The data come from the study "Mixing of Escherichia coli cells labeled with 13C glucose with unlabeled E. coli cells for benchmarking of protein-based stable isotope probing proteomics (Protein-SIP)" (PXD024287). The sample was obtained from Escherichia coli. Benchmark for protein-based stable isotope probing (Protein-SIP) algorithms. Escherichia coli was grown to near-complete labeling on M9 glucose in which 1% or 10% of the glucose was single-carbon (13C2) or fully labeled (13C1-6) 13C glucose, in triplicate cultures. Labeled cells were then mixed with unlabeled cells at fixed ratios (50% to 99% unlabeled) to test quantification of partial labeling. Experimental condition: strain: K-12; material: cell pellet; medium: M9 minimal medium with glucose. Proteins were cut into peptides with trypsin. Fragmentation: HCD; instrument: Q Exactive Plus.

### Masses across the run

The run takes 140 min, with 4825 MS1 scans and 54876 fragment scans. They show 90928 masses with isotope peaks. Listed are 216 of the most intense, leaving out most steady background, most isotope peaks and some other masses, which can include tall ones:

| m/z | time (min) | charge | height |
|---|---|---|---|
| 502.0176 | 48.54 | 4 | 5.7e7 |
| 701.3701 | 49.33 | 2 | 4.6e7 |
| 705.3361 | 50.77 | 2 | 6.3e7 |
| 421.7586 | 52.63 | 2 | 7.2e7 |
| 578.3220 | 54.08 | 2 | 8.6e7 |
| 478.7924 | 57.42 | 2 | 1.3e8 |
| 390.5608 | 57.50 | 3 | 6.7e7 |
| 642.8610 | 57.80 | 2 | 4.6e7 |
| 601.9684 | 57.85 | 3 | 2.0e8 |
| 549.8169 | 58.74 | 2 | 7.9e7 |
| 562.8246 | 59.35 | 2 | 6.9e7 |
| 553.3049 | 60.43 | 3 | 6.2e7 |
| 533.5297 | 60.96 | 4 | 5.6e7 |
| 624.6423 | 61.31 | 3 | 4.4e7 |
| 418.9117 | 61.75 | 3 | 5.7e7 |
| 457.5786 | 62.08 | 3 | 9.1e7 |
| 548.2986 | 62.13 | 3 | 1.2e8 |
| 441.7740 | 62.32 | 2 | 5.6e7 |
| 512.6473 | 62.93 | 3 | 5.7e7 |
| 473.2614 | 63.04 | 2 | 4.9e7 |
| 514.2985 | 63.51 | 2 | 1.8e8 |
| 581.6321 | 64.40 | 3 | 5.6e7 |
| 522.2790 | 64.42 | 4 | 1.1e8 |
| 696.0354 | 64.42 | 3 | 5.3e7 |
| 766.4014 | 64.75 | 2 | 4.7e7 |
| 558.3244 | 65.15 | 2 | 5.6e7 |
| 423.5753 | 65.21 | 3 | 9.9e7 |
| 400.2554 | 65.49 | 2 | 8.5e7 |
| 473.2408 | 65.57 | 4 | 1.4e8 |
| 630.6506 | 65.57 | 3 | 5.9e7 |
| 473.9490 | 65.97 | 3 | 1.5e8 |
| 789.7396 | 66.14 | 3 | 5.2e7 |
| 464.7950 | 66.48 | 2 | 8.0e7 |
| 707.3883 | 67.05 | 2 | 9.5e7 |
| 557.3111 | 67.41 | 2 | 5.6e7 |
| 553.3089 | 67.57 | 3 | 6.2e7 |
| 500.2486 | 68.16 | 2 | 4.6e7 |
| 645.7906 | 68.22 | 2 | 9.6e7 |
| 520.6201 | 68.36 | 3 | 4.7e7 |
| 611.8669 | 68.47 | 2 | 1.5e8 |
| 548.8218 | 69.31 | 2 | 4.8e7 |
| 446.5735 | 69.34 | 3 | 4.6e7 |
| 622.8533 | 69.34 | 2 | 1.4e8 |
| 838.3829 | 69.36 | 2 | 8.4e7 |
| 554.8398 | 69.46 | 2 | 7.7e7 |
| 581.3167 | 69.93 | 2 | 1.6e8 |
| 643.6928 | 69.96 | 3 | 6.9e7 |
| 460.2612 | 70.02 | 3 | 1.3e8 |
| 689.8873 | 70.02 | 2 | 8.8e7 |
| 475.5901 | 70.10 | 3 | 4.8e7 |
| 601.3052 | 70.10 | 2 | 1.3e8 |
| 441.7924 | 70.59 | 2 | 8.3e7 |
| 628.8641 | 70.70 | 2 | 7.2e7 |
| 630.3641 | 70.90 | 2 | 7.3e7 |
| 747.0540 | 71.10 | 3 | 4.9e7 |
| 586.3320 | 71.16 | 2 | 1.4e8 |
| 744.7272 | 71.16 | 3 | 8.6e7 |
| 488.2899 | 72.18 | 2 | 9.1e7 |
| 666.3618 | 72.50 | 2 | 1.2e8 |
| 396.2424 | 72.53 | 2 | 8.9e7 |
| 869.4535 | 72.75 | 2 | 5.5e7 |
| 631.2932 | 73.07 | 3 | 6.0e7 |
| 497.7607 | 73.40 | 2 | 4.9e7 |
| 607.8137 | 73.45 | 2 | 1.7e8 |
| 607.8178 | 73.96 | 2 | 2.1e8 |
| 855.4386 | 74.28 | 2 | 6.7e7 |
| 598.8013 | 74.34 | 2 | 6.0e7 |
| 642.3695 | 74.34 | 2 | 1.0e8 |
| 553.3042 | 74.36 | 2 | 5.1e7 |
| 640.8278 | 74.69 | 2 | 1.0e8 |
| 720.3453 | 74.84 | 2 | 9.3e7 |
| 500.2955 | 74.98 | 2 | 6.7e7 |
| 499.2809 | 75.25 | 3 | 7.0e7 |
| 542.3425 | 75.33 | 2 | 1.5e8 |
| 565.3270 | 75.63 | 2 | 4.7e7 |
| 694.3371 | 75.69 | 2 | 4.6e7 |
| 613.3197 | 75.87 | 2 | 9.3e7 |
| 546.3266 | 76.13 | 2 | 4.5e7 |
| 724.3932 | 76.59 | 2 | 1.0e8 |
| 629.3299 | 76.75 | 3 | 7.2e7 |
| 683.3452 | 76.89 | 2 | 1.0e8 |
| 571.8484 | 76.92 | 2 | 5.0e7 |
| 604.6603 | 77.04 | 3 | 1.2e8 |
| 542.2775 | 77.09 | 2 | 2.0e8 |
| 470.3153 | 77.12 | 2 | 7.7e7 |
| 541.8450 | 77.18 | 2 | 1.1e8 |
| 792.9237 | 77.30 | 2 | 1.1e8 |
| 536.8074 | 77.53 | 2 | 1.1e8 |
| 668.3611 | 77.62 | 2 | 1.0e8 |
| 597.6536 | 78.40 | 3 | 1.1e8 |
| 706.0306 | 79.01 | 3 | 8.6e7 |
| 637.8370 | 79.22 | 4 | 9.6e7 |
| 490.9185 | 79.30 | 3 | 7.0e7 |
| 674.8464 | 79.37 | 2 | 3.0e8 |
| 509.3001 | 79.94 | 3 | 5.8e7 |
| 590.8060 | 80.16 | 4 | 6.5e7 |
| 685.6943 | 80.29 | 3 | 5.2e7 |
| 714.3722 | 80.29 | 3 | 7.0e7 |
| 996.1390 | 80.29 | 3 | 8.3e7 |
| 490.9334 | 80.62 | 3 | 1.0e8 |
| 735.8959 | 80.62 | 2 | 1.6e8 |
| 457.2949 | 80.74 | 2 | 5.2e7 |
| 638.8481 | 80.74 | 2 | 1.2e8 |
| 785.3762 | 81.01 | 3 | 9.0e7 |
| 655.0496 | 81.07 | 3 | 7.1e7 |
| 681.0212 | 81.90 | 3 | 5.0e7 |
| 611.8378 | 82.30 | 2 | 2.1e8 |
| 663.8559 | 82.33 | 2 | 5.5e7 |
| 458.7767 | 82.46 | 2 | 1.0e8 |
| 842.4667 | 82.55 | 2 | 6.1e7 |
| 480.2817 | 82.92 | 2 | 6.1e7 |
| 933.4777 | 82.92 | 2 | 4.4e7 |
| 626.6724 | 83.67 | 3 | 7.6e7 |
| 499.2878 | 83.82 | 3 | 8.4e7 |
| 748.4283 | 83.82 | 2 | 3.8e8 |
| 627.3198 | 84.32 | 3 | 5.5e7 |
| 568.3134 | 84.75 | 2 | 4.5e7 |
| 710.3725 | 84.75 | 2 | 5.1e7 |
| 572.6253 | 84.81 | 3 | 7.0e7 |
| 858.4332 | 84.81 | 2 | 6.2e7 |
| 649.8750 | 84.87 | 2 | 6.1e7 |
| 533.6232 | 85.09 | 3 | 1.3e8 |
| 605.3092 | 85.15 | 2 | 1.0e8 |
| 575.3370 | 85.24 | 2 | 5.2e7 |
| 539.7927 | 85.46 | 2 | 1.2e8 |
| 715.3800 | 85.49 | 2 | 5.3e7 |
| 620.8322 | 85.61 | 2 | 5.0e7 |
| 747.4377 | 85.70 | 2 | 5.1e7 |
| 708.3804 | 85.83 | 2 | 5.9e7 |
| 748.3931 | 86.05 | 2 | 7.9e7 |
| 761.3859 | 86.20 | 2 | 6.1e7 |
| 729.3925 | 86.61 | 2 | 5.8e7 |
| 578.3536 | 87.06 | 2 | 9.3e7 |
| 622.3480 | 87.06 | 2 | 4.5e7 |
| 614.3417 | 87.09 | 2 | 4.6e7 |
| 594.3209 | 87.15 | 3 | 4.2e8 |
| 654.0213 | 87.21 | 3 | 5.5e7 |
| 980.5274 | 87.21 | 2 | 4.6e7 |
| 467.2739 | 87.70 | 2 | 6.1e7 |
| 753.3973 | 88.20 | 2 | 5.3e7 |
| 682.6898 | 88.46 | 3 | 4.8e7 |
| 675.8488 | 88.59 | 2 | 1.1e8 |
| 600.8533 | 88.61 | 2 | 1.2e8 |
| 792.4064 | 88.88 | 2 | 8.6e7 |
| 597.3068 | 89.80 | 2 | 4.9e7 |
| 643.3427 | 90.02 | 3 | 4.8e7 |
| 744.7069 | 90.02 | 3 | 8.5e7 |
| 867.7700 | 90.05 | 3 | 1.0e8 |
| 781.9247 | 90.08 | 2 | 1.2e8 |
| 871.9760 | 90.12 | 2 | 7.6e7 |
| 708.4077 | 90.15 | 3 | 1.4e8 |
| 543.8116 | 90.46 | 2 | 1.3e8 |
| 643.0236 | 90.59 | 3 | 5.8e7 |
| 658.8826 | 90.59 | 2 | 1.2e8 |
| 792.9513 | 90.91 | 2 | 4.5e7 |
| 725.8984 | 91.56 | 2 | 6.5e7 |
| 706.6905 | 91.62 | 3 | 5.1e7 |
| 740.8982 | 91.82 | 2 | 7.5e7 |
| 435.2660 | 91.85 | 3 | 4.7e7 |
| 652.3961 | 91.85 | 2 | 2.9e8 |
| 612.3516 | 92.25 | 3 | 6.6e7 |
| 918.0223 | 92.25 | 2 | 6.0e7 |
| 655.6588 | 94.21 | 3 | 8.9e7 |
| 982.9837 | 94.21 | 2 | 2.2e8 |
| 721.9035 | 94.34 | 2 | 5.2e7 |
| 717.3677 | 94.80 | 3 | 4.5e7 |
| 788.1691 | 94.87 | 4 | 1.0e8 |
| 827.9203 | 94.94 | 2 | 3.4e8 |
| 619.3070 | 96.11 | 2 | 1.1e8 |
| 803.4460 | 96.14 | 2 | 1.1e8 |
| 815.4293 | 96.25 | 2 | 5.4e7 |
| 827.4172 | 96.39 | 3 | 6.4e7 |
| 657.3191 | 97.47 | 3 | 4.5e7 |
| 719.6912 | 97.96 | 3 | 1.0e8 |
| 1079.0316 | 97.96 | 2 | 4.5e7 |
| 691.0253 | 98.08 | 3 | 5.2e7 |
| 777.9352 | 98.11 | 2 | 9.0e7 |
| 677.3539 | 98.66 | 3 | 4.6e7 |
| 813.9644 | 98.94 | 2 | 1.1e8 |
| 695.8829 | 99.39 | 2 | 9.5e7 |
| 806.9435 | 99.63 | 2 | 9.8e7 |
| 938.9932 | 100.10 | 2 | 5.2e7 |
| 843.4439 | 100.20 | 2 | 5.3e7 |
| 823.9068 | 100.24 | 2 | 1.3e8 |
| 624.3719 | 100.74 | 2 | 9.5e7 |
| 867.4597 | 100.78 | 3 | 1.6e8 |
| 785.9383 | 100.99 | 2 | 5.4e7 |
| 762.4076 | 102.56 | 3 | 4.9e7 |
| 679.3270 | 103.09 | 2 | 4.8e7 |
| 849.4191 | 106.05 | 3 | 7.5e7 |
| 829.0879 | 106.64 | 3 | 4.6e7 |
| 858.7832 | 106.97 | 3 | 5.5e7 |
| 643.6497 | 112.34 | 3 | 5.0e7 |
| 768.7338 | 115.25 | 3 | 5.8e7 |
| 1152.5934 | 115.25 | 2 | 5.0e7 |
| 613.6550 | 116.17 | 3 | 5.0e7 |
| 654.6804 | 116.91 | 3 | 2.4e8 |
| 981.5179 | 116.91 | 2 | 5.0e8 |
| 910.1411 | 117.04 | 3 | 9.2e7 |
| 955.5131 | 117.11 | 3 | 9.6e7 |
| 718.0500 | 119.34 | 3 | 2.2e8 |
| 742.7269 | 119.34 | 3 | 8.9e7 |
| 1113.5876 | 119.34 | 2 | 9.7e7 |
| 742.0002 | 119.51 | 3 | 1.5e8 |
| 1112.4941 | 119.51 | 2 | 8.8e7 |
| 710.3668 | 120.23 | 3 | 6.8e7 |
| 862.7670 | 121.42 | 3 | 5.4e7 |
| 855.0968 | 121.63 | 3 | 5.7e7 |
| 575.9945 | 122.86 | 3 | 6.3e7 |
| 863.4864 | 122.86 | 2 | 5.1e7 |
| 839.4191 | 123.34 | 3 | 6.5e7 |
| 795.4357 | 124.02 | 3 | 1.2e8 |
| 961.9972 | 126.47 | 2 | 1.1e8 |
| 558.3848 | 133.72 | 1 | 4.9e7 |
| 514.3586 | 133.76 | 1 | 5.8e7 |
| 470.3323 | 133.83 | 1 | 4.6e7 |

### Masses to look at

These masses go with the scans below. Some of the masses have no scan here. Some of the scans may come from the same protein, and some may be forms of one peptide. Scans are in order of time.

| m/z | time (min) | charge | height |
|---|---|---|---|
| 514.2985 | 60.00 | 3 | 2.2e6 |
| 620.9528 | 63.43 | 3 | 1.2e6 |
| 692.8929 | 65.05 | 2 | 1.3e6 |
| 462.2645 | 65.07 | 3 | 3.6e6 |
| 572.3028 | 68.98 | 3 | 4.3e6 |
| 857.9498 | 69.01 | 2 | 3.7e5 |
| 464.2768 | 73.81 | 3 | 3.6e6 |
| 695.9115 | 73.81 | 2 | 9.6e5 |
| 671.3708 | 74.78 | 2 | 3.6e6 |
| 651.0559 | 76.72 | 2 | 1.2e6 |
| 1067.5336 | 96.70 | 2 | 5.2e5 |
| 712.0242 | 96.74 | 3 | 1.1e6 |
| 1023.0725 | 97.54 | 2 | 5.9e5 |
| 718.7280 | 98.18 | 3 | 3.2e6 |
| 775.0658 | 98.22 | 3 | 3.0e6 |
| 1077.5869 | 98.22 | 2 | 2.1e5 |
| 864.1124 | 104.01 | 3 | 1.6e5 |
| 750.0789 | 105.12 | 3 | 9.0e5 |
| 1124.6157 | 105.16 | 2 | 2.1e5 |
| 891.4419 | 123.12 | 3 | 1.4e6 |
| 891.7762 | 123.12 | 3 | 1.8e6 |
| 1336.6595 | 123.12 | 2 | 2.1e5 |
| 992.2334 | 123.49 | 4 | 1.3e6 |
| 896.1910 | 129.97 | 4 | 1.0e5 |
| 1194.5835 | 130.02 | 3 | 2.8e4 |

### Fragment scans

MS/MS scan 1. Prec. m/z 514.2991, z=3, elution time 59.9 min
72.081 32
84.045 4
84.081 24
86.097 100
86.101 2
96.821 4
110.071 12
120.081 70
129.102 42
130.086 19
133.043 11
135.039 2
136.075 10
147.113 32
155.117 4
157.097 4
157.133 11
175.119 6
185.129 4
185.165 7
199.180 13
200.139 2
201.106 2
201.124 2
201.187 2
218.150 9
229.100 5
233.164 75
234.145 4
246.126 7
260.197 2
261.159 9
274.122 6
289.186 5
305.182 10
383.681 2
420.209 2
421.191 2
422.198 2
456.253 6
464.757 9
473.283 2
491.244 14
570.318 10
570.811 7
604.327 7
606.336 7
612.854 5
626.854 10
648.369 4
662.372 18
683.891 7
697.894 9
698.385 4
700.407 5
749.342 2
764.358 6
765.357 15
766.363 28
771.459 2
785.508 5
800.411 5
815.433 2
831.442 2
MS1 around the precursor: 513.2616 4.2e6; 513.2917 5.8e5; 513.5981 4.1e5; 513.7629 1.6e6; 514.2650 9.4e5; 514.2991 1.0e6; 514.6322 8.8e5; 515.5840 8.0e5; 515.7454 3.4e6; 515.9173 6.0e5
Labelled peaks: 147.11 [y1+ +K]; 218.15 [y2+ +A]; 289.19 [y3+ +A]; 456.25 [b4+]; 570.32 [b10++]; 626.85 [b11++ +L]; 662.37 [b12++ +A]; 697.89 [b13++ +A]; 129.10 [y1-H2O+]; 130.09 [y1-NH3+]; 200.14 [y2-H2O+]; 201.12 [y2-NH3+]; 683.89 [y13-H2O++]; 120.08 [b2-NH3++]; 157.13 [int(AL-CO)]; 185.13 [int(AL)]; 72.08 [Imm-V]; 84.05 [Imm-E-H2O]; 84.08 [Imm-K-NH3]; 86.10 [Imm-L/I]
Possible peptides:
* RVAEALRDDLLAAK (good, 90%)
From: Sulfite reductase [NADPH] flavoprotein alpha-component (cysJ, P38038)
Apparently also in the isolation window: FIC[Carbamidomethyl]IADASK (2+, m/z 512.76): 234.15 [y2+]; 261.16 [b2+]; 305.18 [y3+]; 420.21 [y4+]; 421.19 [b3+]; 491.24 [y5+]; 604.33 [y6+]; 764.36 [y7+]

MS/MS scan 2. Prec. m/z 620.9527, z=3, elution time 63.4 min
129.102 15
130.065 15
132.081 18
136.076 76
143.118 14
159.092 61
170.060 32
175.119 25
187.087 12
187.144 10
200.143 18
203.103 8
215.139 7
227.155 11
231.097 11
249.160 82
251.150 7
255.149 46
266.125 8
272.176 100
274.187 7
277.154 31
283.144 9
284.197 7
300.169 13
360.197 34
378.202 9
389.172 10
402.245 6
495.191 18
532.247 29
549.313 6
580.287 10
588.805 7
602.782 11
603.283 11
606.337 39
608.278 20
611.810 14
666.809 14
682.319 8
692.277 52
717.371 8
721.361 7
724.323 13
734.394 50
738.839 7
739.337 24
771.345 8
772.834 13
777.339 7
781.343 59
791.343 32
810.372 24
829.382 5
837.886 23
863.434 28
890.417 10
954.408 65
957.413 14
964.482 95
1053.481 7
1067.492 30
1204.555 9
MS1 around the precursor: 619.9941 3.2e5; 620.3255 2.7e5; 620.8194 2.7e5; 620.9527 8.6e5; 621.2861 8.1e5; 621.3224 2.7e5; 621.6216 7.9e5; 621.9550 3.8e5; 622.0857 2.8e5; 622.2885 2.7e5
Labelled peaks: 175.12 [y1+ +R]; 360.20 [y3+ +AN]; 532.25 [y5+ +GD]; 692.28 [y6+ +C[Carbamidomethyl]]; 791.34 [y7+ +V]; 954.41 [y8+ +Y]; 1067.49 [y9+ +I]; 1204.56 [y10+ +H]; 602.78 [y10++]; 666.81 [y12++ +GA]; 724.32 [y13++ +D]; 781.34 [y14++ +N]; 837.89 [y15++ +I]; 300.17 [b2+ +WI]; 772.83 [y14-NH3++]; 389.17 [b7-NH3++]; 890.42 [b8-NH3+]; 1053.48 [b9-NH3+]; 272.18 [a2+]; 251.15 [int(HI)]; 266.13 [int(GAH)]; 136.08 [Imm-Y]; 159.09 [Imm-W]; 603.28 [y10++ 13C]
Possible peptides:
* WINDGAHIYVC[Carbamidomethyl]GDANR (firm, 99%)
From: Sulfite reductase [NADPH] flavoprotein alpha-component (cysJ, P38038)
Apparently also in the isolation window: YLTEQGFQVR (2+, m/z 620.82): 274.19 [y2+]; 277.15 [b2+]; 378.20 [b3+]; 402.25 [y3+]; 549.31 [y4+]; 606.34 [y5+]; 734.39 [y6+]; 863.43 [y7+]; 964.48 [y8+]

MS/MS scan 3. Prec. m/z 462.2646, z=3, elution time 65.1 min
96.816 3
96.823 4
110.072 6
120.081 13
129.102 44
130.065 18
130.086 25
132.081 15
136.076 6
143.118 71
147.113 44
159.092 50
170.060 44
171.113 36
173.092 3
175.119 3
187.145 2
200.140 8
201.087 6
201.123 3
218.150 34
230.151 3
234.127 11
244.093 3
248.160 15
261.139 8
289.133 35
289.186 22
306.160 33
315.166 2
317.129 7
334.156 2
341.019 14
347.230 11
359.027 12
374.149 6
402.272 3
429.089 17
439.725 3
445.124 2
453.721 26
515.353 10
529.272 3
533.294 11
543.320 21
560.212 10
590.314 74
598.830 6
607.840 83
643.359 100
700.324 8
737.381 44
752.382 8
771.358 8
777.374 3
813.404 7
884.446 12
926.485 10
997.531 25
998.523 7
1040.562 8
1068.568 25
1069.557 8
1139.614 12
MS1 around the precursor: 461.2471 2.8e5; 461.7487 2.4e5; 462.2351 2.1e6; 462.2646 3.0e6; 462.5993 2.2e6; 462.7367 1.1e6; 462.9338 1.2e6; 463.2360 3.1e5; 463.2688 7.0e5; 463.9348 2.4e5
Against scan 1, this peptide measures about 156.10 Da lighter. The peaks in common include that scan's y1+, y2+ and y3+.
Labelled peaks: 147.11 [y1+ +K]; 218.15 [y2+ +A]; 289.19 [y3+ +A]; 402.27 [y4+ +L]; 515.35 [y5+ +L]; 543.32 [y10++]; 607.84 [y11++ +E]; 643.36 [y12++ +A]; 171.11 [b2+ +VA]; 129.10 [y1-H2O+]; 130.09 [y1-NH3+]; 200.14 [y2-H2O+]; 201.12 [y2-NH3+]; 598.83 [y11-H2O++]; 143.12 [a2+]; 173.09 [int(AE-CO)]; 201.09 [int(AE)]
Possible peptides:
* VAEALRDDLLAAK (firm, 99%)
From: Sulfite reductase [NADPH] flavoprotein alpha-component (cysJ, P38038)
Apparently also in the isolation window: WFGADVTK (2+, m/z 462.23): 248.16 [y2+]; 334.16 [b2+]; 347.23 [y3+]; 533.29 [y5+]; 590.31 [y6+]; 737.38 [y7+]

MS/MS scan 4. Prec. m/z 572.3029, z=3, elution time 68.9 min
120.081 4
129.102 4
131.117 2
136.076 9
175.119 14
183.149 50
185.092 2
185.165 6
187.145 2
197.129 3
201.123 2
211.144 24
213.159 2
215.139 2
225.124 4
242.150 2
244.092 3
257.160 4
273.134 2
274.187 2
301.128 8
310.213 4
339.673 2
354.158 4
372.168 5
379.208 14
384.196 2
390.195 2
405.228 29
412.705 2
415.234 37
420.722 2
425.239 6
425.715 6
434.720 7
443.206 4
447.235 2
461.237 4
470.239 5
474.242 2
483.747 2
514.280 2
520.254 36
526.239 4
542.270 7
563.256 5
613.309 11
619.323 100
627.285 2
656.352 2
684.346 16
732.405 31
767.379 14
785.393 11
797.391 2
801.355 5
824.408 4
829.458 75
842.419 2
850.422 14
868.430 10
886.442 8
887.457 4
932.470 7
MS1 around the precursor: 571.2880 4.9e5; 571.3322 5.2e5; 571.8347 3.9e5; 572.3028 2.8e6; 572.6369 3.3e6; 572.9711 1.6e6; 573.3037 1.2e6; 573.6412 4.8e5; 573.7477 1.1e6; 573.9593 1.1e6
Labelled peaks: 175.12 [y1+ +R]; 274.19 [y2+ +V]; 405.23 [y3+ +M]; 520.25 [y4+ +D]; 619.32 [y5+ +V]; 732.41 [y6+ +I]; 829.46 [y7+ +P]; 415.23 [y7++]; 242.15 [b2+ +LQ]; 379.21 [b3+ +H]; 542.27 [b4+ +Y]; 613.31 [b5+ +A]; 684.35 [b6+ +A]; 785.39 [b7+ +T]; 886.44 [b8+ +T]; 257.16 [y2-NH3+]; 225.12 [b2-NH3+]; 767.38 [b7-H2O+]; 384.20 [b7-H2O++]; 868.43 [b8-H2O+]; 434.72 [b8-H2O++]; 514.28 [a4+]; 656.35 [a6+]; 183.15 [int(PI-CO)]; 185.17 [int(IV-CO)]; 211.14 [int(PI)]; 213.16 [int(IV)]; 273.13 [int(HY-CO)]; 301.13 [int(HY)]; 310.21 [int(PIV)]; 372.17 [int(HYA)]; 425.24 [int(PIVD)]; 443.21 [int(HYAA)]; 136.08 [Imm-Y]
Possible peptides:
* LQHYAATTPIVDMVR (firm, 99%)
From: Sulfite reductase [NADPH] flavoprotein alpha-component (cysJ, P38038)

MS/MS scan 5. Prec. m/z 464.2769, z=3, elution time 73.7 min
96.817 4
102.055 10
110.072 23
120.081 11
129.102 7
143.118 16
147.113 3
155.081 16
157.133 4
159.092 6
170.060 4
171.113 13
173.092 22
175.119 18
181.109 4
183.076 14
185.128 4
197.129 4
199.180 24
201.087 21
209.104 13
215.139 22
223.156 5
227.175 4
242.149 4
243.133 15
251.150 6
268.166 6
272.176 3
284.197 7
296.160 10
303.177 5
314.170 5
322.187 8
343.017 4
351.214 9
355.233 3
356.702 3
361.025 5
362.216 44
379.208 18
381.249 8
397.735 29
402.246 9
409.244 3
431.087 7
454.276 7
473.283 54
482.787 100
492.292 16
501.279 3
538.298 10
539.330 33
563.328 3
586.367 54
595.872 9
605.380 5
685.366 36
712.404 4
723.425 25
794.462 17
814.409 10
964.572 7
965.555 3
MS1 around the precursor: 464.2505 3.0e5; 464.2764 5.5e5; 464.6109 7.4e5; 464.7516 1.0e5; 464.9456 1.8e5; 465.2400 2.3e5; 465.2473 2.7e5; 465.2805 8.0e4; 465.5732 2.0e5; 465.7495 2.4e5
Labelled peaks: 175.12 [y1+ +R]; 303.18 [y2+ +Q]; 402.25 [y3+ +V]; 473.28 [y4+ +A]; 586.37 [y5+ +I]; 723.43 [y6+ +H]; 362.22 [y6++]; 794.46 [y7+ +A]; 397.74 [y7++]; 454.28 [y8++ +L]; 964.57 [y9+ +G]; 482.79 [y9++]; 539.33 [y10++ +I]; 595.87 [y11++ +L]; 201.09 [b2+ +EA]; 314.17 [b3+ +L]; 183.08 [b2-H2O+]; 296.16 [b3-H2O+]; 409.24 [b4-H2O+]; 102.06 [a1+]; 173.09 [a2+]; 143.12 [int(IG-CO)]; 157.13 [int(AL-CO)]; 171.11 [int(IG)]; 181.11 [int(AH-CO)]; 185.13 [int(AL)]; 199.18 [int(LI-CO)]; 209.10 [int(AH)]; 223.16 [int(HI-CO)]; 227.18 [int(LI)]; 242.15 [int(GLA)]; 251.15 [int(HI)]; 284.20 [int(LIG)]; 322.19 [int(LAH)]; 355.23 [int(ALIG)]; 379.21 [int(GLAH)]; 110.07 [Imm-H]
Possible peptides:
* EALIGLAHIAVQR (firm, 99%)
From: Octaprenyl diphosphate synthase (ispB, P0AD57)

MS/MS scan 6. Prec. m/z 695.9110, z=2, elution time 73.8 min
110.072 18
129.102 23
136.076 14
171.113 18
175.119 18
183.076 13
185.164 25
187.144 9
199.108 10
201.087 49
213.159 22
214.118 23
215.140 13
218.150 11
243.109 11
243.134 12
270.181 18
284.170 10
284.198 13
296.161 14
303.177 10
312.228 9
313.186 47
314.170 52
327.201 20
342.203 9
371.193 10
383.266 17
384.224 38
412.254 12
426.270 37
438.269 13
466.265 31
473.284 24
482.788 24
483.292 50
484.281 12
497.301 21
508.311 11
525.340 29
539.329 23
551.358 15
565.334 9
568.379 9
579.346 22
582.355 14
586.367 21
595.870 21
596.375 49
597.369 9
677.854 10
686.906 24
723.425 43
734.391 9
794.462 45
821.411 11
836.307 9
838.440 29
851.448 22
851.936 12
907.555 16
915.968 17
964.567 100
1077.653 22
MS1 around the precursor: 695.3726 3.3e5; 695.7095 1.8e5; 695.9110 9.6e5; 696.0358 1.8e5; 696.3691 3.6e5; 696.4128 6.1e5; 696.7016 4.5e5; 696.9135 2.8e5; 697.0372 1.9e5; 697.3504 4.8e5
The same neutral mass as scan 5, at another charge and at about the same time. The peaks in common include scan 5's y4+, y5+, y6+, y7+, y9+, y9++, y10++ and y11++.
Labelled peaks: 175.12 [y1+ +R]; 303.18 [y2+ +Q]; 473.28 [y4+ +AV]; 586.37 [y5+ +I]; 723.43 [y6+ +H]; 794.46 [y7+ +A]; 907.56 [y8+ +L]; 964.57 [y9+ +G]; 482.79 [y9++]; 1077.65 [y10+ +I]; 539.33 [y10++]; 595.87 [y11++ +L]; 201.09 [b2+ +EA]; 314.17 [b3+ +L]; 484.28 [b5+ +IG]; 183.08 [b2-H2O+]; 296.16 [b3-H2O+]; 466.27 [b5-H2O+]; 579.35 [b6-H2O+]; 686.91 [prec-H2O++]; 171.11 [int(IG)]; 284.20 [int(LIG)]; 412.25 [int(IAVQ)]; 110.07 [Imm-H]
Possible peptides:
* EALIGLAHIAVQR (firm, 99%)
From: Octaprenyl diphosphate synthase (ispB, P0AD57)

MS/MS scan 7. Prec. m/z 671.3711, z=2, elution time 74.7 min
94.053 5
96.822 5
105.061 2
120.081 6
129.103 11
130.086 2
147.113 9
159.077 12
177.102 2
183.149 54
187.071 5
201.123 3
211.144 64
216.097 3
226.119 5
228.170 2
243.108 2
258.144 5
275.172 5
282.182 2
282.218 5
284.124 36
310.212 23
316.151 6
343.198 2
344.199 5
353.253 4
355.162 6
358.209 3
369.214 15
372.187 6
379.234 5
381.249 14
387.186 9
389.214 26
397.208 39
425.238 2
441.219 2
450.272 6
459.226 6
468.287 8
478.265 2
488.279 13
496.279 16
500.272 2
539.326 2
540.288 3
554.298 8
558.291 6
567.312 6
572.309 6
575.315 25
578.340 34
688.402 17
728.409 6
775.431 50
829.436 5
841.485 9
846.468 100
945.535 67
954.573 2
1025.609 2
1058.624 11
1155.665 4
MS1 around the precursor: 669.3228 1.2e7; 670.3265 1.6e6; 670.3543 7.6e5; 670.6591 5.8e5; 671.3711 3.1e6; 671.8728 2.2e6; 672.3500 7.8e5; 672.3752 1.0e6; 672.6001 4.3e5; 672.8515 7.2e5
Labelled peaks: 147.11 [y1+ +K]; 275.17 [y2+ +Q]; 389.21 [y3+ +N]; 488.28 [y4+ +V]; 575.32 [y5+ +S]; 688.40 [y6+ +L]; 775.43 [y7+ +S]; 846.47 [y8+ +A]; 945.54 [y9+ +V]; 1058.62 [y10+ +L]; 1155.67 [y11+ +P]; 578.34 [y11++]; 187.07 [b2+ +DA]; 284.12 [b3+ +P]; 397.21 [b4+ +L]; 496.28 [b5+ +V]; 567.31 [b6+ +A]; 129.10 [y1-H2O+]; 130.09 [y1-NH3+]; 258.14 [y2-NH3+]; 372.19 [y3-NH3+]; 558.29 [y5-NH3+]; 829.44 [y8-NH3+]; 478.27 [b5-H2O+]; 159.08 [a2+]; 369.21 [a4+]; 183.15 [int(PL-CO)]; 201.12 [int(SL)]; 211.14 [int(PL)]; 243.11 [int(NQ)]; 282.18 [int(APL)]; 310.21 [int(PLV)]; 381.25 [int(APLV)]
Possible peptides:
* DAPLVASLSVNQK (firm, 99%)
From: Sulfite reductase [NADPH] flavoprotein alpha-component (cysJ, P38038)
Apparently also in the isolation window: SDIALIQIQNPK (2+, m/z 670.38): 316.15 [b3+]; 358.21 [y3+]; 387.19 [b4+]; 500.27 [b5+]

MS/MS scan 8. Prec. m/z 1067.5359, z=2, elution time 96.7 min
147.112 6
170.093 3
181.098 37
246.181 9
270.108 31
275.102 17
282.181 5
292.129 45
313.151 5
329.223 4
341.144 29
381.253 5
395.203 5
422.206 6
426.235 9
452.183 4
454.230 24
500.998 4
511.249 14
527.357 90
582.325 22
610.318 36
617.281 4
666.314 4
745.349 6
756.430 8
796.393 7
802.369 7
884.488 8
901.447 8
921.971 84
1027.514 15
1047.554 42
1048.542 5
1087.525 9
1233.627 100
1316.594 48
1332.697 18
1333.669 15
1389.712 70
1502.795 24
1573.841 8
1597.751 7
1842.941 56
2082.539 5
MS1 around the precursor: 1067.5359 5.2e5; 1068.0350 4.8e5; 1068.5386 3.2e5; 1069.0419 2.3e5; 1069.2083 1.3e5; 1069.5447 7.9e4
Labelled peaks: 147.11 [y1+ +K]; 246.18 [y2+ +V]; 527.36 [y5+ +PAL]; 756.43 [y7+ +ND]; 884.49 [y8+ +Q]; 1047.55 [y9+ +Y]; 1233.63 [y10+ +W]; 1332.70 [y11+ +V]; 1389.71 [y12+ +G]; 1502.80 [y13+ +L]; 1573.84 [y14+ +A]; 1842.94 [y17+ +PGD]; 921.97 [y17++]; 292.13 [b2+ +YQ]; 745.35 [b7+]; 802.37 [b8+ +G]; 901.45 [b9+ +V]; 1087.53 [b10+ +W]; 275.10 [b2-NH3+]; 270.11 [int(PGD)]; 282.18 [int(PAL)]; 341.14 [int(PGDA)]; 454.23 [int(PGDAL)]; 511.25 [int(PGDALG)]
Possible peptides:
* YQPGDALGVWYQNDPALVK (firm, 99%)
From: Sulfite reductase [NADPH] flavoprotein alpha-component (cysJ, P38038)

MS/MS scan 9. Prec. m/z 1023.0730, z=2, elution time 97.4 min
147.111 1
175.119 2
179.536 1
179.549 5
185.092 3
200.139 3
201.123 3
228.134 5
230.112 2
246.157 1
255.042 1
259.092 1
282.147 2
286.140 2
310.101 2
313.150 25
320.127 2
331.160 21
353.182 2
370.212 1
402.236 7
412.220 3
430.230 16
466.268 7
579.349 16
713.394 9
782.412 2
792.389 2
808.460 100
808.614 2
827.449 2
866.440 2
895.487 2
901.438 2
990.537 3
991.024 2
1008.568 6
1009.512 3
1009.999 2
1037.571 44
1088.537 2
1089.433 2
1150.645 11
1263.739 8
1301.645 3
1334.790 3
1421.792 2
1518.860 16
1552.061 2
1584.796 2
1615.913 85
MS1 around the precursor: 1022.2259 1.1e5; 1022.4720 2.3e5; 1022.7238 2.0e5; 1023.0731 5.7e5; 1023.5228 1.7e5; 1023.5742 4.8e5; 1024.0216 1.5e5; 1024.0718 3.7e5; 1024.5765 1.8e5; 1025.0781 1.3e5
Labelled peaks: 175.12 [y1+ +R]; 246.16 [y2+ +A]; 713.39 [y6+]; 1037.57 [y9+ +PLN]; 1150.65 [y10+ +L]; 1263.74 [y11+ +L]; 1334.79 [y12+ +A]; 1421.79 [y13+ +S]; 1518.86 [y14+ +P]; 1615.91 [y15+ +P]; 808.46 [y15++]; 331.16 [b3+ +TTQ]; 430.23 [b4+ +V]; 782.41 [b8+]; 895.49 [b9+ +L]; 1008.57 [b10+ +L]; 185.09 [b2-H2O+]; 313.15 [b3-H2O+]; 412.22 [b4-H2O+]; 402.24 [a4+]; 200.14 [int(QV-CO)]; 228.13 [int(QV)]; 230.11 [int(TQ)]; 282.15 [int(PPS)]; 353.18 [int(PPSA)]; 466.27 [int(PPSAL)]; 579.35 [int(PPSALL)]
Possible peptides:
* TTQVPPSALLPLNPEQLAR (firm, 99%)
From: Sulfite reductase [NADPH] flavoprotein alpha-component (cysJ, P38038)

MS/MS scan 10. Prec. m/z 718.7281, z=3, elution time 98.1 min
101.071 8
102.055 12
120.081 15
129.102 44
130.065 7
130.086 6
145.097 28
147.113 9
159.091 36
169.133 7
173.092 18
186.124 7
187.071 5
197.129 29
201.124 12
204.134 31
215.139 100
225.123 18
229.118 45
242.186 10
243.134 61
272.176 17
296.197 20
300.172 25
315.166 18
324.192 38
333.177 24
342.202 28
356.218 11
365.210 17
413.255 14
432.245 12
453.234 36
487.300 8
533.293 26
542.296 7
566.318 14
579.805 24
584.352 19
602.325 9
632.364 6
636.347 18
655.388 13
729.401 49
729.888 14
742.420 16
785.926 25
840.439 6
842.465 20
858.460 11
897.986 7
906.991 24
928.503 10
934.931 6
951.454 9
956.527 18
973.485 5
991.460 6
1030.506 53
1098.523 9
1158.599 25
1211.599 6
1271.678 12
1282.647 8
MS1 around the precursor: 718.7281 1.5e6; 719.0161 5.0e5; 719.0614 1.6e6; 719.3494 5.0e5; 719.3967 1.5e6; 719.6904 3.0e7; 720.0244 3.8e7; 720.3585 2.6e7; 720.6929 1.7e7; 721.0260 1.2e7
Labelled peaks: 147.11 [y1+ +K]; 204.13 [y2+ +G]; 333.18 [y3+ +E]; 432.25 [y4+ +V]; 533.29 [y5+ +T]; 632.36 [y6+ +V]; 365.21 [y7++ +P]; 858.46 [y8+ +E]; 973.49 [y9+ +D]; 1030.51 [y10+ +G]; 1158.60 [y11+ +K]; 579.81 [y11++]; 1271.68 [y12+ +L]; 636.35 [y12++]; 785.93 [y14++ +LW]; 842.47 [y15++ +L]; 906.99 [y16++ +E]; 956.53 [y17++ +V]; 243.13 [b2+ +EL]; 342.20 [b3+ +V]; 129.10 [y1-H2O+]; 130.09 [y1-NH3+]; 186.12 [y2-H2O+]; 315.17 [y3-H2O+]; 840.44 [y8-H2O+]; 897.99 [y16-H2O++]; 225.12 [b2-H2O+]; 324.19 [b3-H2O+]; 453.23 [b4-H2O+]; 566.32 [b5-H2O+]; 102.06 [a1+]; 215.14 [a2+]; 169.13 [int(PV-CO)]; 187.07 [int(EG)]; 197.13 [int(PV)]; 201.12 [int(VT)]; 229.12 [int(VE)]; 242.19 [int(LK)]; 272.18 [int(LW-CO)]; 300.17 [int(LW)]; 356.22 [int(ELL)]; 413.26 [int(LLW)]; 542.30 [int(ELLW)]; 159.09 [Imm-W]
Possible peptides:
* ELVELLWLKGDEPVTVEGK (firm, 99%)
From: Sulfite reductase [NADPH] flavoprotein alpha-component (cysJ, P38038)

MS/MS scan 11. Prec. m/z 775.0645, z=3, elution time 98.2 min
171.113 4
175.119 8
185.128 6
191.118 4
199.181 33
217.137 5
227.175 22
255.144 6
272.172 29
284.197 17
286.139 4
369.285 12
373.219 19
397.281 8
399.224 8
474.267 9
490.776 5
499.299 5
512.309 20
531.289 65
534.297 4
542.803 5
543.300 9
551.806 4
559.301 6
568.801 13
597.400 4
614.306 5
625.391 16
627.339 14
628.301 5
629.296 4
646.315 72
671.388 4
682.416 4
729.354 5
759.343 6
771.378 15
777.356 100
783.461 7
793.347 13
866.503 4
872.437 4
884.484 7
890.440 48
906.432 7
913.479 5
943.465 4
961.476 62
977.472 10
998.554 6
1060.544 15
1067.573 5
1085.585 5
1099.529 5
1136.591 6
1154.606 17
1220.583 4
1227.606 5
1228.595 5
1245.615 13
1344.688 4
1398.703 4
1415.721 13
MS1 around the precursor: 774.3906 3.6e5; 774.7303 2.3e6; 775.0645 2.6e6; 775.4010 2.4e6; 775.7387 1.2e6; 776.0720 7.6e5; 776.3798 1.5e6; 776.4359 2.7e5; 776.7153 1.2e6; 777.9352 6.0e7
Labelled peaks: 175.12 [y1+ +R]; 559.30 [y4+ +TPW]; 771.38 [y6+ +PD]; 1099.53 [b11+]
Possible peptides:
* AEEEADKAIAALQVLPDTPWR (tentative, 55%)
From: Octaprenyl diphosphate synthase (ispB, P0AD57), if the peptide is right

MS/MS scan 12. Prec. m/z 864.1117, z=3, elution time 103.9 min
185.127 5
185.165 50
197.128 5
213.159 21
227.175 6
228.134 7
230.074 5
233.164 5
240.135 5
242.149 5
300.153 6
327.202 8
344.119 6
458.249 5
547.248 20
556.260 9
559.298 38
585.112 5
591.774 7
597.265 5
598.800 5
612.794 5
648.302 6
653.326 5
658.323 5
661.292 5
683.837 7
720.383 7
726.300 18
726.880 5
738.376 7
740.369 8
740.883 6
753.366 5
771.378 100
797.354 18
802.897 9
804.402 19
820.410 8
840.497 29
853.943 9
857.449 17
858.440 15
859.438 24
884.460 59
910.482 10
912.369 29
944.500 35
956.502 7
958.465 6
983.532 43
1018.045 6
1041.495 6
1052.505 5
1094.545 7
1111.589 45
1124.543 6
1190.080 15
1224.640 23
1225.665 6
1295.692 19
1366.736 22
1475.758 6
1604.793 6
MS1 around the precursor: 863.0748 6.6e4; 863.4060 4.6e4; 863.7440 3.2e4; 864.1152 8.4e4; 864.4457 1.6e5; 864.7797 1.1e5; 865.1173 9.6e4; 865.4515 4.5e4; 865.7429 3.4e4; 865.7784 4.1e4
Labelled peaks: 458.25 [y3+ +PWR]; 559.30 [y4+ +T]; 771.38 [y6+ +PD]; 884.46 [y7+ +L]; 983.53 [y8+ +V]; 1111.59 [y9+ +Q]; 1295.69 [y11+ +AL]; 1366.74 [y12+ +A]; 597.27 [b5+]; 726.30 [b6+ +E]; 797.35 [b7+ +A]; 912.37 [b8+ +D]; 556.26 [b10++ +KA]; 612.79 [b11++ +I]; 648.30 [b12++ +A]; 683.84 [b13++ +A]; 740.37 [b14++ +L]; 804.40 [b15++ +Q]; 853.94 [b16++ +V]; 910.48 [b17++ +L]; 753.37 [y6-H2O+]; 1094.55 [y9-NH3+]; 547.25 [b10-H2O++]; 858.44 [prec-NH3+++]; 185.13 [int(AI)]; 185.17 [int(VL-CO)]; 213.16 [int(VL)]; 228.13 [int(QV)]; 242.15 [int(LQ)]; 327.20 [int(AIAA)]
Possible peptides:
* [Gln->pyro-Glu]-QRAEEEADKAIAALQVLPDTPWR (firm, 99%)
From: Octaprenyl diphosphate synthase (ispB, P0AD57)

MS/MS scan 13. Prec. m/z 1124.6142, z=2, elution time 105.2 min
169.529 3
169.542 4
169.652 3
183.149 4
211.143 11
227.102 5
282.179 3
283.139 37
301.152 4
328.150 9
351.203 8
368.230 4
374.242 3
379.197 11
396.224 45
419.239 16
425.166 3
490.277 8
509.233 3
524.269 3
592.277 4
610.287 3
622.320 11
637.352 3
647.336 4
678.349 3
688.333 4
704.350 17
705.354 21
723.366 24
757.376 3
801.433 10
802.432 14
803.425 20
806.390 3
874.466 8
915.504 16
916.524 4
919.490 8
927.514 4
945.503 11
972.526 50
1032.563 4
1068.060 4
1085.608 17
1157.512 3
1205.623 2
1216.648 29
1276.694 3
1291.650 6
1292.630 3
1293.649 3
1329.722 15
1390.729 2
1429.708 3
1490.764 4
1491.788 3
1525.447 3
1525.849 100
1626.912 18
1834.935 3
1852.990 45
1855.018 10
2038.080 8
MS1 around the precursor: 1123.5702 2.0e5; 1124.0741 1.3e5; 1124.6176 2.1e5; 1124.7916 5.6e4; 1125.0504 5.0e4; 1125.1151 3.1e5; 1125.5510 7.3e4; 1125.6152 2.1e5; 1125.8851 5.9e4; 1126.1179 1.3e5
Labelled peaks: 419.24 [y3+ +PFR]; 490.28 [y4+ +A]; 915.50 [y9+]; 972.53 [y10+ +G]; 1085.61 [y11+ +I]; 1216.65 [y12+ +M]; 1329.72 [y13+ +I]; 1525.85 [y15+ +PV]; 1626.91 [y16+ +T]; 1852.99 [y18+ +PE]; 2038.08 [y20+ +AN]; 1068.06 [y21++ +P]; 211.14 [b2+ +LP]; 282.18 [b3+ +A]; 396.22 [b4+ +N]; 622.32 [b6+ +PE]; 723.37 [b7+ +T]; 919.49 [b9+ +PV]; 1032.56 [b10+ +I]; 1276.69 [b12+ +MI]; 801.43 [y8-NH3+]; 379.20 [b4-NH3+]; 705.35 [b7-H2O+]; 183.15 [a2+]; 368.23 [a4+]; 227.10 [int(PE)]; 283.14 [int(PAN)]; 328.15 [int(PET)]; 509.23 [int(PANPE)]; 524.27 [int(PETPV)]; 637.35 [int(PETPVI)]
Possible peptides:
* LPANPETPVIMIGPGTGIAPFR (firm, 99%)
From: Sulfite reductase [NADPH] flavoprotein alpha-component (cysJ, P38038)

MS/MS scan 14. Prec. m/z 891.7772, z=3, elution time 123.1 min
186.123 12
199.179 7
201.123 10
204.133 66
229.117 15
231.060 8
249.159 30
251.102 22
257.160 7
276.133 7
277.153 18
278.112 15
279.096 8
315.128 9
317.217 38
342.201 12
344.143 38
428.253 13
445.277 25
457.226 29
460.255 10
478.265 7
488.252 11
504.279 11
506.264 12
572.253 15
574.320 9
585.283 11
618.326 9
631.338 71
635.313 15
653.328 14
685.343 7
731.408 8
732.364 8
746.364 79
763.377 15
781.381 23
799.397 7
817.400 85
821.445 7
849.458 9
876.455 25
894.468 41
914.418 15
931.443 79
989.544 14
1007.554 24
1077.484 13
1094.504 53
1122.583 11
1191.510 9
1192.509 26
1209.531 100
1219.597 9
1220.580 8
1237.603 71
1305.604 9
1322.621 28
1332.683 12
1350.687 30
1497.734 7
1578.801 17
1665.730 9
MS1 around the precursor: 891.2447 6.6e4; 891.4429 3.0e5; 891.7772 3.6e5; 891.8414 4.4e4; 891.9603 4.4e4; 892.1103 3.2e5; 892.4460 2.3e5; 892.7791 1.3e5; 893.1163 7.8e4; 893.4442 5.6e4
Labelled peaks: 204.13 [y2+ +GK]; 317.22 [y3+ +L]; 445.28 [y4+ +Q]; 574.32 [y5+ +E]; 631.34 [y6+ +G]; 746.36 [y7+ +D]; 817.40 [y8+ +A]; 931.44 [y9+ +N]; 1094.50 [y10+ +Y]; 1209.53 [y11+ +D]; 1322.62 [y12+ +L]; 277.15 [b2+ +YL]; 506.26 [b5+ +GTA]; 653.33 [b6+ +F]; 781.38 [b7+ +Q]; 894.47 [b8+ +L]; 1007.55 [b9+ +I]; 1122.58 [b10+ +D]; 1237.60 [b11+ +D]; 1350.69 [b12+ +L]; 1578.80 [b14+ +LD]; 186.12 [y2-H2O+]; 428.25 [y4-NH3+]; 799.40 [y8-H2O+]; 914.42 [y9-NH3+]; 1077.48 [y10-NH3+]; 1192.51 [y11-NH3+]; 488.25 [b5-H2O+]; 635.31 [b6-H2O+]; 763.38 [b7-H2O+]; 876.46 [b8-H2O+]; 989.54 [b9-H2O+]; 1219.60 [b11-H2O+]; 1220.58 [b11-NH3+]; 1332.68 [b12-H2O+]; 249.16 [a2+]; 478.27 [a5+]; 201.12 [int(ID-CO)]; 229.12 [int(ID)]; 231.06 [int(DD)]; 251.10 [int(DY-CO)]; 276.13 [int(FQ)]; 278.11 [int(YN)]; 279.10 [int(DY)]; 315.13 [int(GEQ)]; 342.20 [int(LID)]; 344.14 [int(IDD)]; 457.23 [int(LIDD)]; 460.26 [int(AFQL)]
Possible peptides:
* YLGTAFQLIDDLLDYNADGEQLGK via the M+1 peak (firm, 99%)
From: Octaprenyl diphosphate synthase (ispB, P0AD57)

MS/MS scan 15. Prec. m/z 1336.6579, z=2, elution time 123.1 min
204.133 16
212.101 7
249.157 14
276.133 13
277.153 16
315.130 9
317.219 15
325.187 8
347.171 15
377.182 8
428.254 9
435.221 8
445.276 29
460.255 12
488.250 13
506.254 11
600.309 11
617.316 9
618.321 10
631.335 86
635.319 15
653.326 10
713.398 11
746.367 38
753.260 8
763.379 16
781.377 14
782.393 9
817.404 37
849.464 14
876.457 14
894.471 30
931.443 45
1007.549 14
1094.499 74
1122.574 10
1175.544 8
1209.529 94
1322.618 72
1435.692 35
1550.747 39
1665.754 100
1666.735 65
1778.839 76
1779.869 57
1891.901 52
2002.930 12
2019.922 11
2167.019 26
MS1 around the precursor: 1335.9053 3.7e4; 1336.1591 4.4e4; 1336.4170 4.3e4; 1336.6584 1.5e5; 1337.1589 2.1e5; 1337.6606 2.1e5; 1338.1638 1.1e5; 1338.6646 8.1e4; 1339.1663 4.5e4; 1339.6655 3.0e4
Labelled peaks: 204.13 [y2+ +GK]; 317.22 [y3+ +L]; 445.28 [y4+ +Q]; 631.34 [y6+ +GE]; 746.37 [y7+ +D]; 817.40 [y8+ +A]; 931.44 [y9+ +N]; 1094.50 [y10+ +Y]; 1209.53 [y11+ +D]; 1322.62 [y12+ +L]; 1435.69 [y13+ +L]; 1550.75 [y14+ +D]; 1665.75 [y15+ +D]; 1778.84 [y16+ +I]; 1891.90 [y17+ +L]; 2167.02 [y19+ +FQ]; 277.15 [b2+ +YL]; 435.22 [b4+ +GT]; 506.25 [b5+ +A]; 653.33 [b6+ +F]; 781.38 [b7+ +Q]; 894.47 [b8+ +L]; 1007.55 [b9+ +I]; 1122.57 [b10+ +D]; 428.25 [y4-NH3+]; 2002.93 [y18-NH3+]; 488.25 [b5-H2O+]; 635.32 [b6-H2O+]; 763.38 [b7-H2O+]; 876.46 [b8-H2O+]; 249.16 [a2+]; 276.13 [int(FQ)]; 315.13 [int(GEQ)]; 347.17 [int(AFQ)]; 377.18 [int(GTAF)]; 460.26 [int(AFQL)]
Possible peptides:
* YLGTAFQLIDDLLDYNADGEQLGK (firm, 99%)
From: Octaprenyl diphosphate synthase (ispB, P0AD57)

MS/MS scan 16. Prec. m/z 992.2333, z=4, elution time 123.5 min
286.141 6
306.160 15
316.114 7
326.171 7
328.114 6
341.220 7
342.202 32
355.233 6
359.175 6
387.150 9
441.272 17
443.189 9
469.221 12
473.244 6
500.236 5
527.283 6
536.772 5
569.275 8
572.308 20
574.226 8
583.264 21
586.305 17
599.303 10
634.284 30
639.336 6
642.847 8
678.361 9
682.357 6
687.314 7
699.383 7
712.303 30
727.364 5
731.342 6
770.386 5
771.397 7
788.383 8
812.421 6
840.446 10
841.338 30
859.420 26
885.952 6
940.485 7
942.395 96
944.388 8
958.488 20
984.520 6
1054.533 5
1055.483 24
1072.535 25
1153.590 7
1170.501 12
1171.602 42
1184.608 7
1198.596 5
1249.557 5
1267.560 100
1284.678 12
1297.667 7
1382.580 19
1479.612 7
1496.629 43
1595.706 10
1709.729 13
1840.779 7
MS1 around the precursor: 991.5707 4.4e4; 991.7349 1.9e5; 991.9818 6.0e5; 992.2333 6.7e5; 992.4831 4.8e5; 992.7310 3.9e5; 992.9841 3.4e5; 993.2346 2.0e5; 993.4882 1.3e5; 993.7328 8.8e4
Labelled peaks: 306.16 [y2+ +MR]; 469.22 [y3+ +Y]; 583.26 [y4+ +N]; 712.30 [y5+ +E]; 841.34 [y6+ +E]; 942.40 [y7+ +T]; 1055.48 [y8+ +I]; 1170.50 [y9+ +D]; 1267.56 [y10+ +P]; 634.28 [y10++]; 1382.58 [y11+ +D]; 1496.63 [y12+ +N]; 1595.71 [y13+ +V]; 1709.73 [y14+ +N]; 1840.78 [y15+ +M]; 342.20 [b3+ +VLE]; 441.27 [b4+ +V]; 572.31 [b5+ +M]; 788.38 [b7+ +SE]; 859.42 [b8+ +A]; 958.49 [b9+ +V]; 1072.54 [b10+ +N]; 1171.60 [b11+ +V]; 1284.68 [b12+ +I]; 1249.56 [y10-H2O+]; 1479.61 [y12-NH3+]; 770.39 [b7-H2O+]; 940.49 [b9-H2O+]; 1054.53 [b10-H2O+]; 1153.59 [b11-H2O+]; 286.14 [int(GEV)]; 316.11 [int(EGE)]; 326.17 [int(PDI)]; 328.11 [int(DPD)]; 341.22 [int(VLQ)]; 355.23 [int(LQL)]; 359.18 [int(LMN)]; 387.15 [int(AEGE)]; 443.19 [int(NVND)]; 473.24 [int(LEVM)]
Possible peptides:
* VLEVMSEAVNVIAEGEVLQLMNVNDPDITEENYMR via the M+2 peak (firm, 98%)
From: Octaprenyl diphosphate synthase (ispB, P0AD57)

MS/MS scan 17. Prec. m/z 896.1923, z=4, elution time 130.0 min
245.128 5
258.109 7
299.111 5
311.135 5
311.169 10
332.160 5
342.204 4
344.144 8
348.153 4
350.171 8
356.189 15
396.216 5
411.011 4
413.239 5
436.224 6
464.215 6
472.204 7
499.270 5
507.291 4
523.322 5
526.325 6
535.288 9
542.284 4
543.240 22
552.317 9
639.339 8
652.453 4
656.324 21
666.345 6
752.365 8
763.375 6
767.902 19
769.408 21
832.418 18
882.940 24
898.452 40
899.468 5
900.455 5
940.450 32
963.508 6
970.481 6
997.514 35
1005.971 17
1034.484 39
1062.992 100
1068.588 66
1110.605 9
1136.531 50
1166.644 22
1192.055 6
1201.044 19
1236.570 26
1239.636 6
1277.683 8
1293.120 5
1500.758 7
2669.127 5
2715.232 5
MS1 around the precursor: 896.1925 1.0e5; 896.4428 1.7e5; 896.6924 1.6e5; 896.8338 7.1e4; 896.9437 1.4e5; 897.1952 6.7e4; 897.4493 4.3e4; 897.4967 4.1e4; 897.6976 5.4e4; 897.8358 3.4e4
Labelled peaks: 1277.68 [y10+]; 639.34 [y10++]; 767.90 [y13++ +AAD]; 832.42 [y14++ +E]; 882.94 [y15++ +T]; 940.45 [y16++ +D]; 1005.97 [y17++ +M]; 1034.48 [y18++ +G]; 1062.99 [y19++ +G]; 1136.53 [y20++ +F]; 1201.04 [y21++ +E]; 1236.57 [y22++ +A]; 1293.12 [y23++ +I]; 344.14 [b3+ +DVE]; 472.20 [b4+ +Q]; 543.24 [b5+ +A]; 656.32 [b6+ +L]; 769.41 [b7+ +L]; 898.45 [b8+ +E]; 997.51 [b9+ +V]; 1110.61 [b10+ +I]; 1192.06 [y21-H2O++]; 258.11 [int(EQ)]; 342.20 [int(LEV)]; 348.15 [int(AEF)]; 413.24 [int(EVIA)]
Possible peptides:
* DVEQALLEVIAEFGGMDTEAADEFLSELRVER (firm, 99%)
From: Sulfite reductase [NADPH] flavoprotein alpha-component (cysJ, P38038)

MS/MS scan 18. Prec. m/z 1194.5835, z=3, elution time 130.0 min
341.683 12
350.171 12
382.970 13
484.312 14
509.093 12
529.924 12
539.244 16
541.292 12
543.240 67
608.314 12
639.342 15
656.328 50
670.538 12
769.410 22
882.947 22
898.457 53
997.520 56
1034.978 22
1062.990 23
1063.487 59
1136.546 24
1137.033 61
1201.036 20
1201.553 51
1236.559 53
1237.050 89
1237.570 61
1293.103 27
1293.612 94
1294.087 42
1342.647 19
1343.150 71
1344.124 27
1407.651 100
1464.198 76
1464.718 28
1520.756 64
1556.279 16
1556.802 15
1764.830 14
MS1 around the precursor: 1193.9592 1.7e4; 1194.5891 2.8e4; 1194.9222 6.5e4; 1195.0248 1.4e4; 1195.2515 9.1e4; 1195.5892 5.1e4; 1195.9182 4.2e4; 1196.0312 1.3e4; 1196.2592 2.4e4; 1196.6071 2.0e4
Same neutral mass as scan 17, in a different charge state and at about the same time. Recurring here: that scan's b9+, y10++, y15++, y19++, y20++, y21++, y22++ and y23++.
Labelled peaks: 639.34 [y10++]; 882.95 [y15++]; 1062.99 [y19++]; 1136.55 [y20++ +F]; 1201.04 [y21++ +E]; 1236.56 [y22++ +A]; 1293.10 [y23++ +I]; 1342.65 [y24++ +V]; 543.24 [b5+]; 656.33 [b6+ +L]; 769.41 [b7+ +L]; 898.46 [b8+ +E]; 997.52 [b9+ +V]; 1237.05 [y22++ 13C]
Possible peptides:
* DVEQALLEVIAEFGGMDTEAADEFLSELRVER (good, 90%)
From: Sulfite reductase [NADPH] flavoprotein alpha-component (cysJ, P38038)

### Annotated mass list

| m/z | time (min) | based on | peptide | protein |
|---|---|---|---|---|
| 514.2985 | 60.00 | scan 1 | RVAEALRDDLLAAK | cysJ |
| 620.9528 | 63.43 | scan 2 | WINDGAHIYVC[Carbamidomethyl]GDANR | cysJ |
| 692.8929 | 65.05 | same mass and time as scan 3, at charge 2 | VAEALRDDLLAAK | cysJ |
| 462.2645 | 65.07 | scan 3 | VAEALRDDLLAAK | cysJ |
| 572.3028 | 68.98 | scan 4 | LQHYAATTPIVDMVR | cysJ |
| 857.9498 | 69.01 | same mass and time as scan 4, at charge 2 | LQHYAATTPIVDMVR | cysJ |
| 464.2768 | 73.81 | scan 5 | EALIGLAHIAVQR | ispB |
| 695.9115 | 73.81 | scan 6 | EALIGLAHIAVQR | ispB |
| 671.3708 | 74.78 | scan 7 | DAPLVASLSVNQK | cysJ |
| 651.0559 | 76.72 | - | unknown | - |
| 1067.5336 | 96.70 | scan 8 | YQPGDALGVWYQNDPALVK | cysJ |
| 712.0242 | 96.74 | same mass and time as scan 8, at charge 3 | YQPGDALGVWYQNDPALVK | cysJ |
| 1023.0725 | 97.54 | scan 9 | TTQVPPSALLPLNPEQLAR | cysJ |
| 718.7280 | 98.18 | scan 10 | ELVELLWLKGDEPVTVEGK | cysJ |
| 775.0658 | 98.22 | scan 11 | AEEEADKAIAALQVLPDTPWR (uncertain) | ispB, if the peptide is right |
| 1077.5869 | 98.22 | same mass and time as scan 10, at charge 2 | ELVELLWLKGDEPVTVEGK | cysJ |
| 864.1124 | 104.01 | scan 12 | [Gln->pyro-Glu]-QRAEEEADKAIAALQVLPDTPWR | ispB |
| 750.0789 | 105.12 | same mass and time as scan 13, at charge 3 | LPANPETPVIMIGPGTGIAPFR | cysJ |
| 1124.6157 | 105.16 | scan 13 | LPANPETPVIMIGPGTGIAPFR | cysJ |
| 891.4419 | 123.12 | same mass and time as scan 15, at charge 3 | YLGTAFQLIDDLLDYNADGEQLGK | ispB |
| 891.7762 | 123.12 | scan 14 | YLGTAFQLIDDLLDYNADGEQLGK via the M+1 peak | ispB |
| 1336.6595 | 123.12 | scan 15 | YLGTAFQLIDDLLDYNADGEQLGK | ispB |
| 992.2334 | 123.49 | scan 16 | VLEVMSEAVNVIAEGEVLQLMNVNDPDITEENYMR via the M+2 peak | ispB |
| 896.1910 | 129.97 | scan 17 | DVEQALLEVIAEFGGMDTEAADEFLSELRVER | cysJ |
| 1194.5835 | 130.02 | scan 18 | DVEQALLEVIAEFGGMDTEAADEFLSELRVER | cysJ |

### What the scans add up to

- Scans 1, 2, 3, 4, 7, 8, 9, 10, 13, 17 and 18: 10 peptides of Sulfite reductase [NADPH] flavoprotein alpha-component (cysJ, P38038). These scans cover residues 2-20, 77-90, 234-246, 270-307, 351-365, 447-468, 542-557 and 561-592 of its 599 residues.
- Scans 5, 6, 12, 14, 15 and 16: 4 peptides of Octaprenyl diphosphate synthase (ispB, P0AD57). These scans cover residues 131-165, 202-225 and 286-321 of its 323 residues. Scan 11 may belong here too.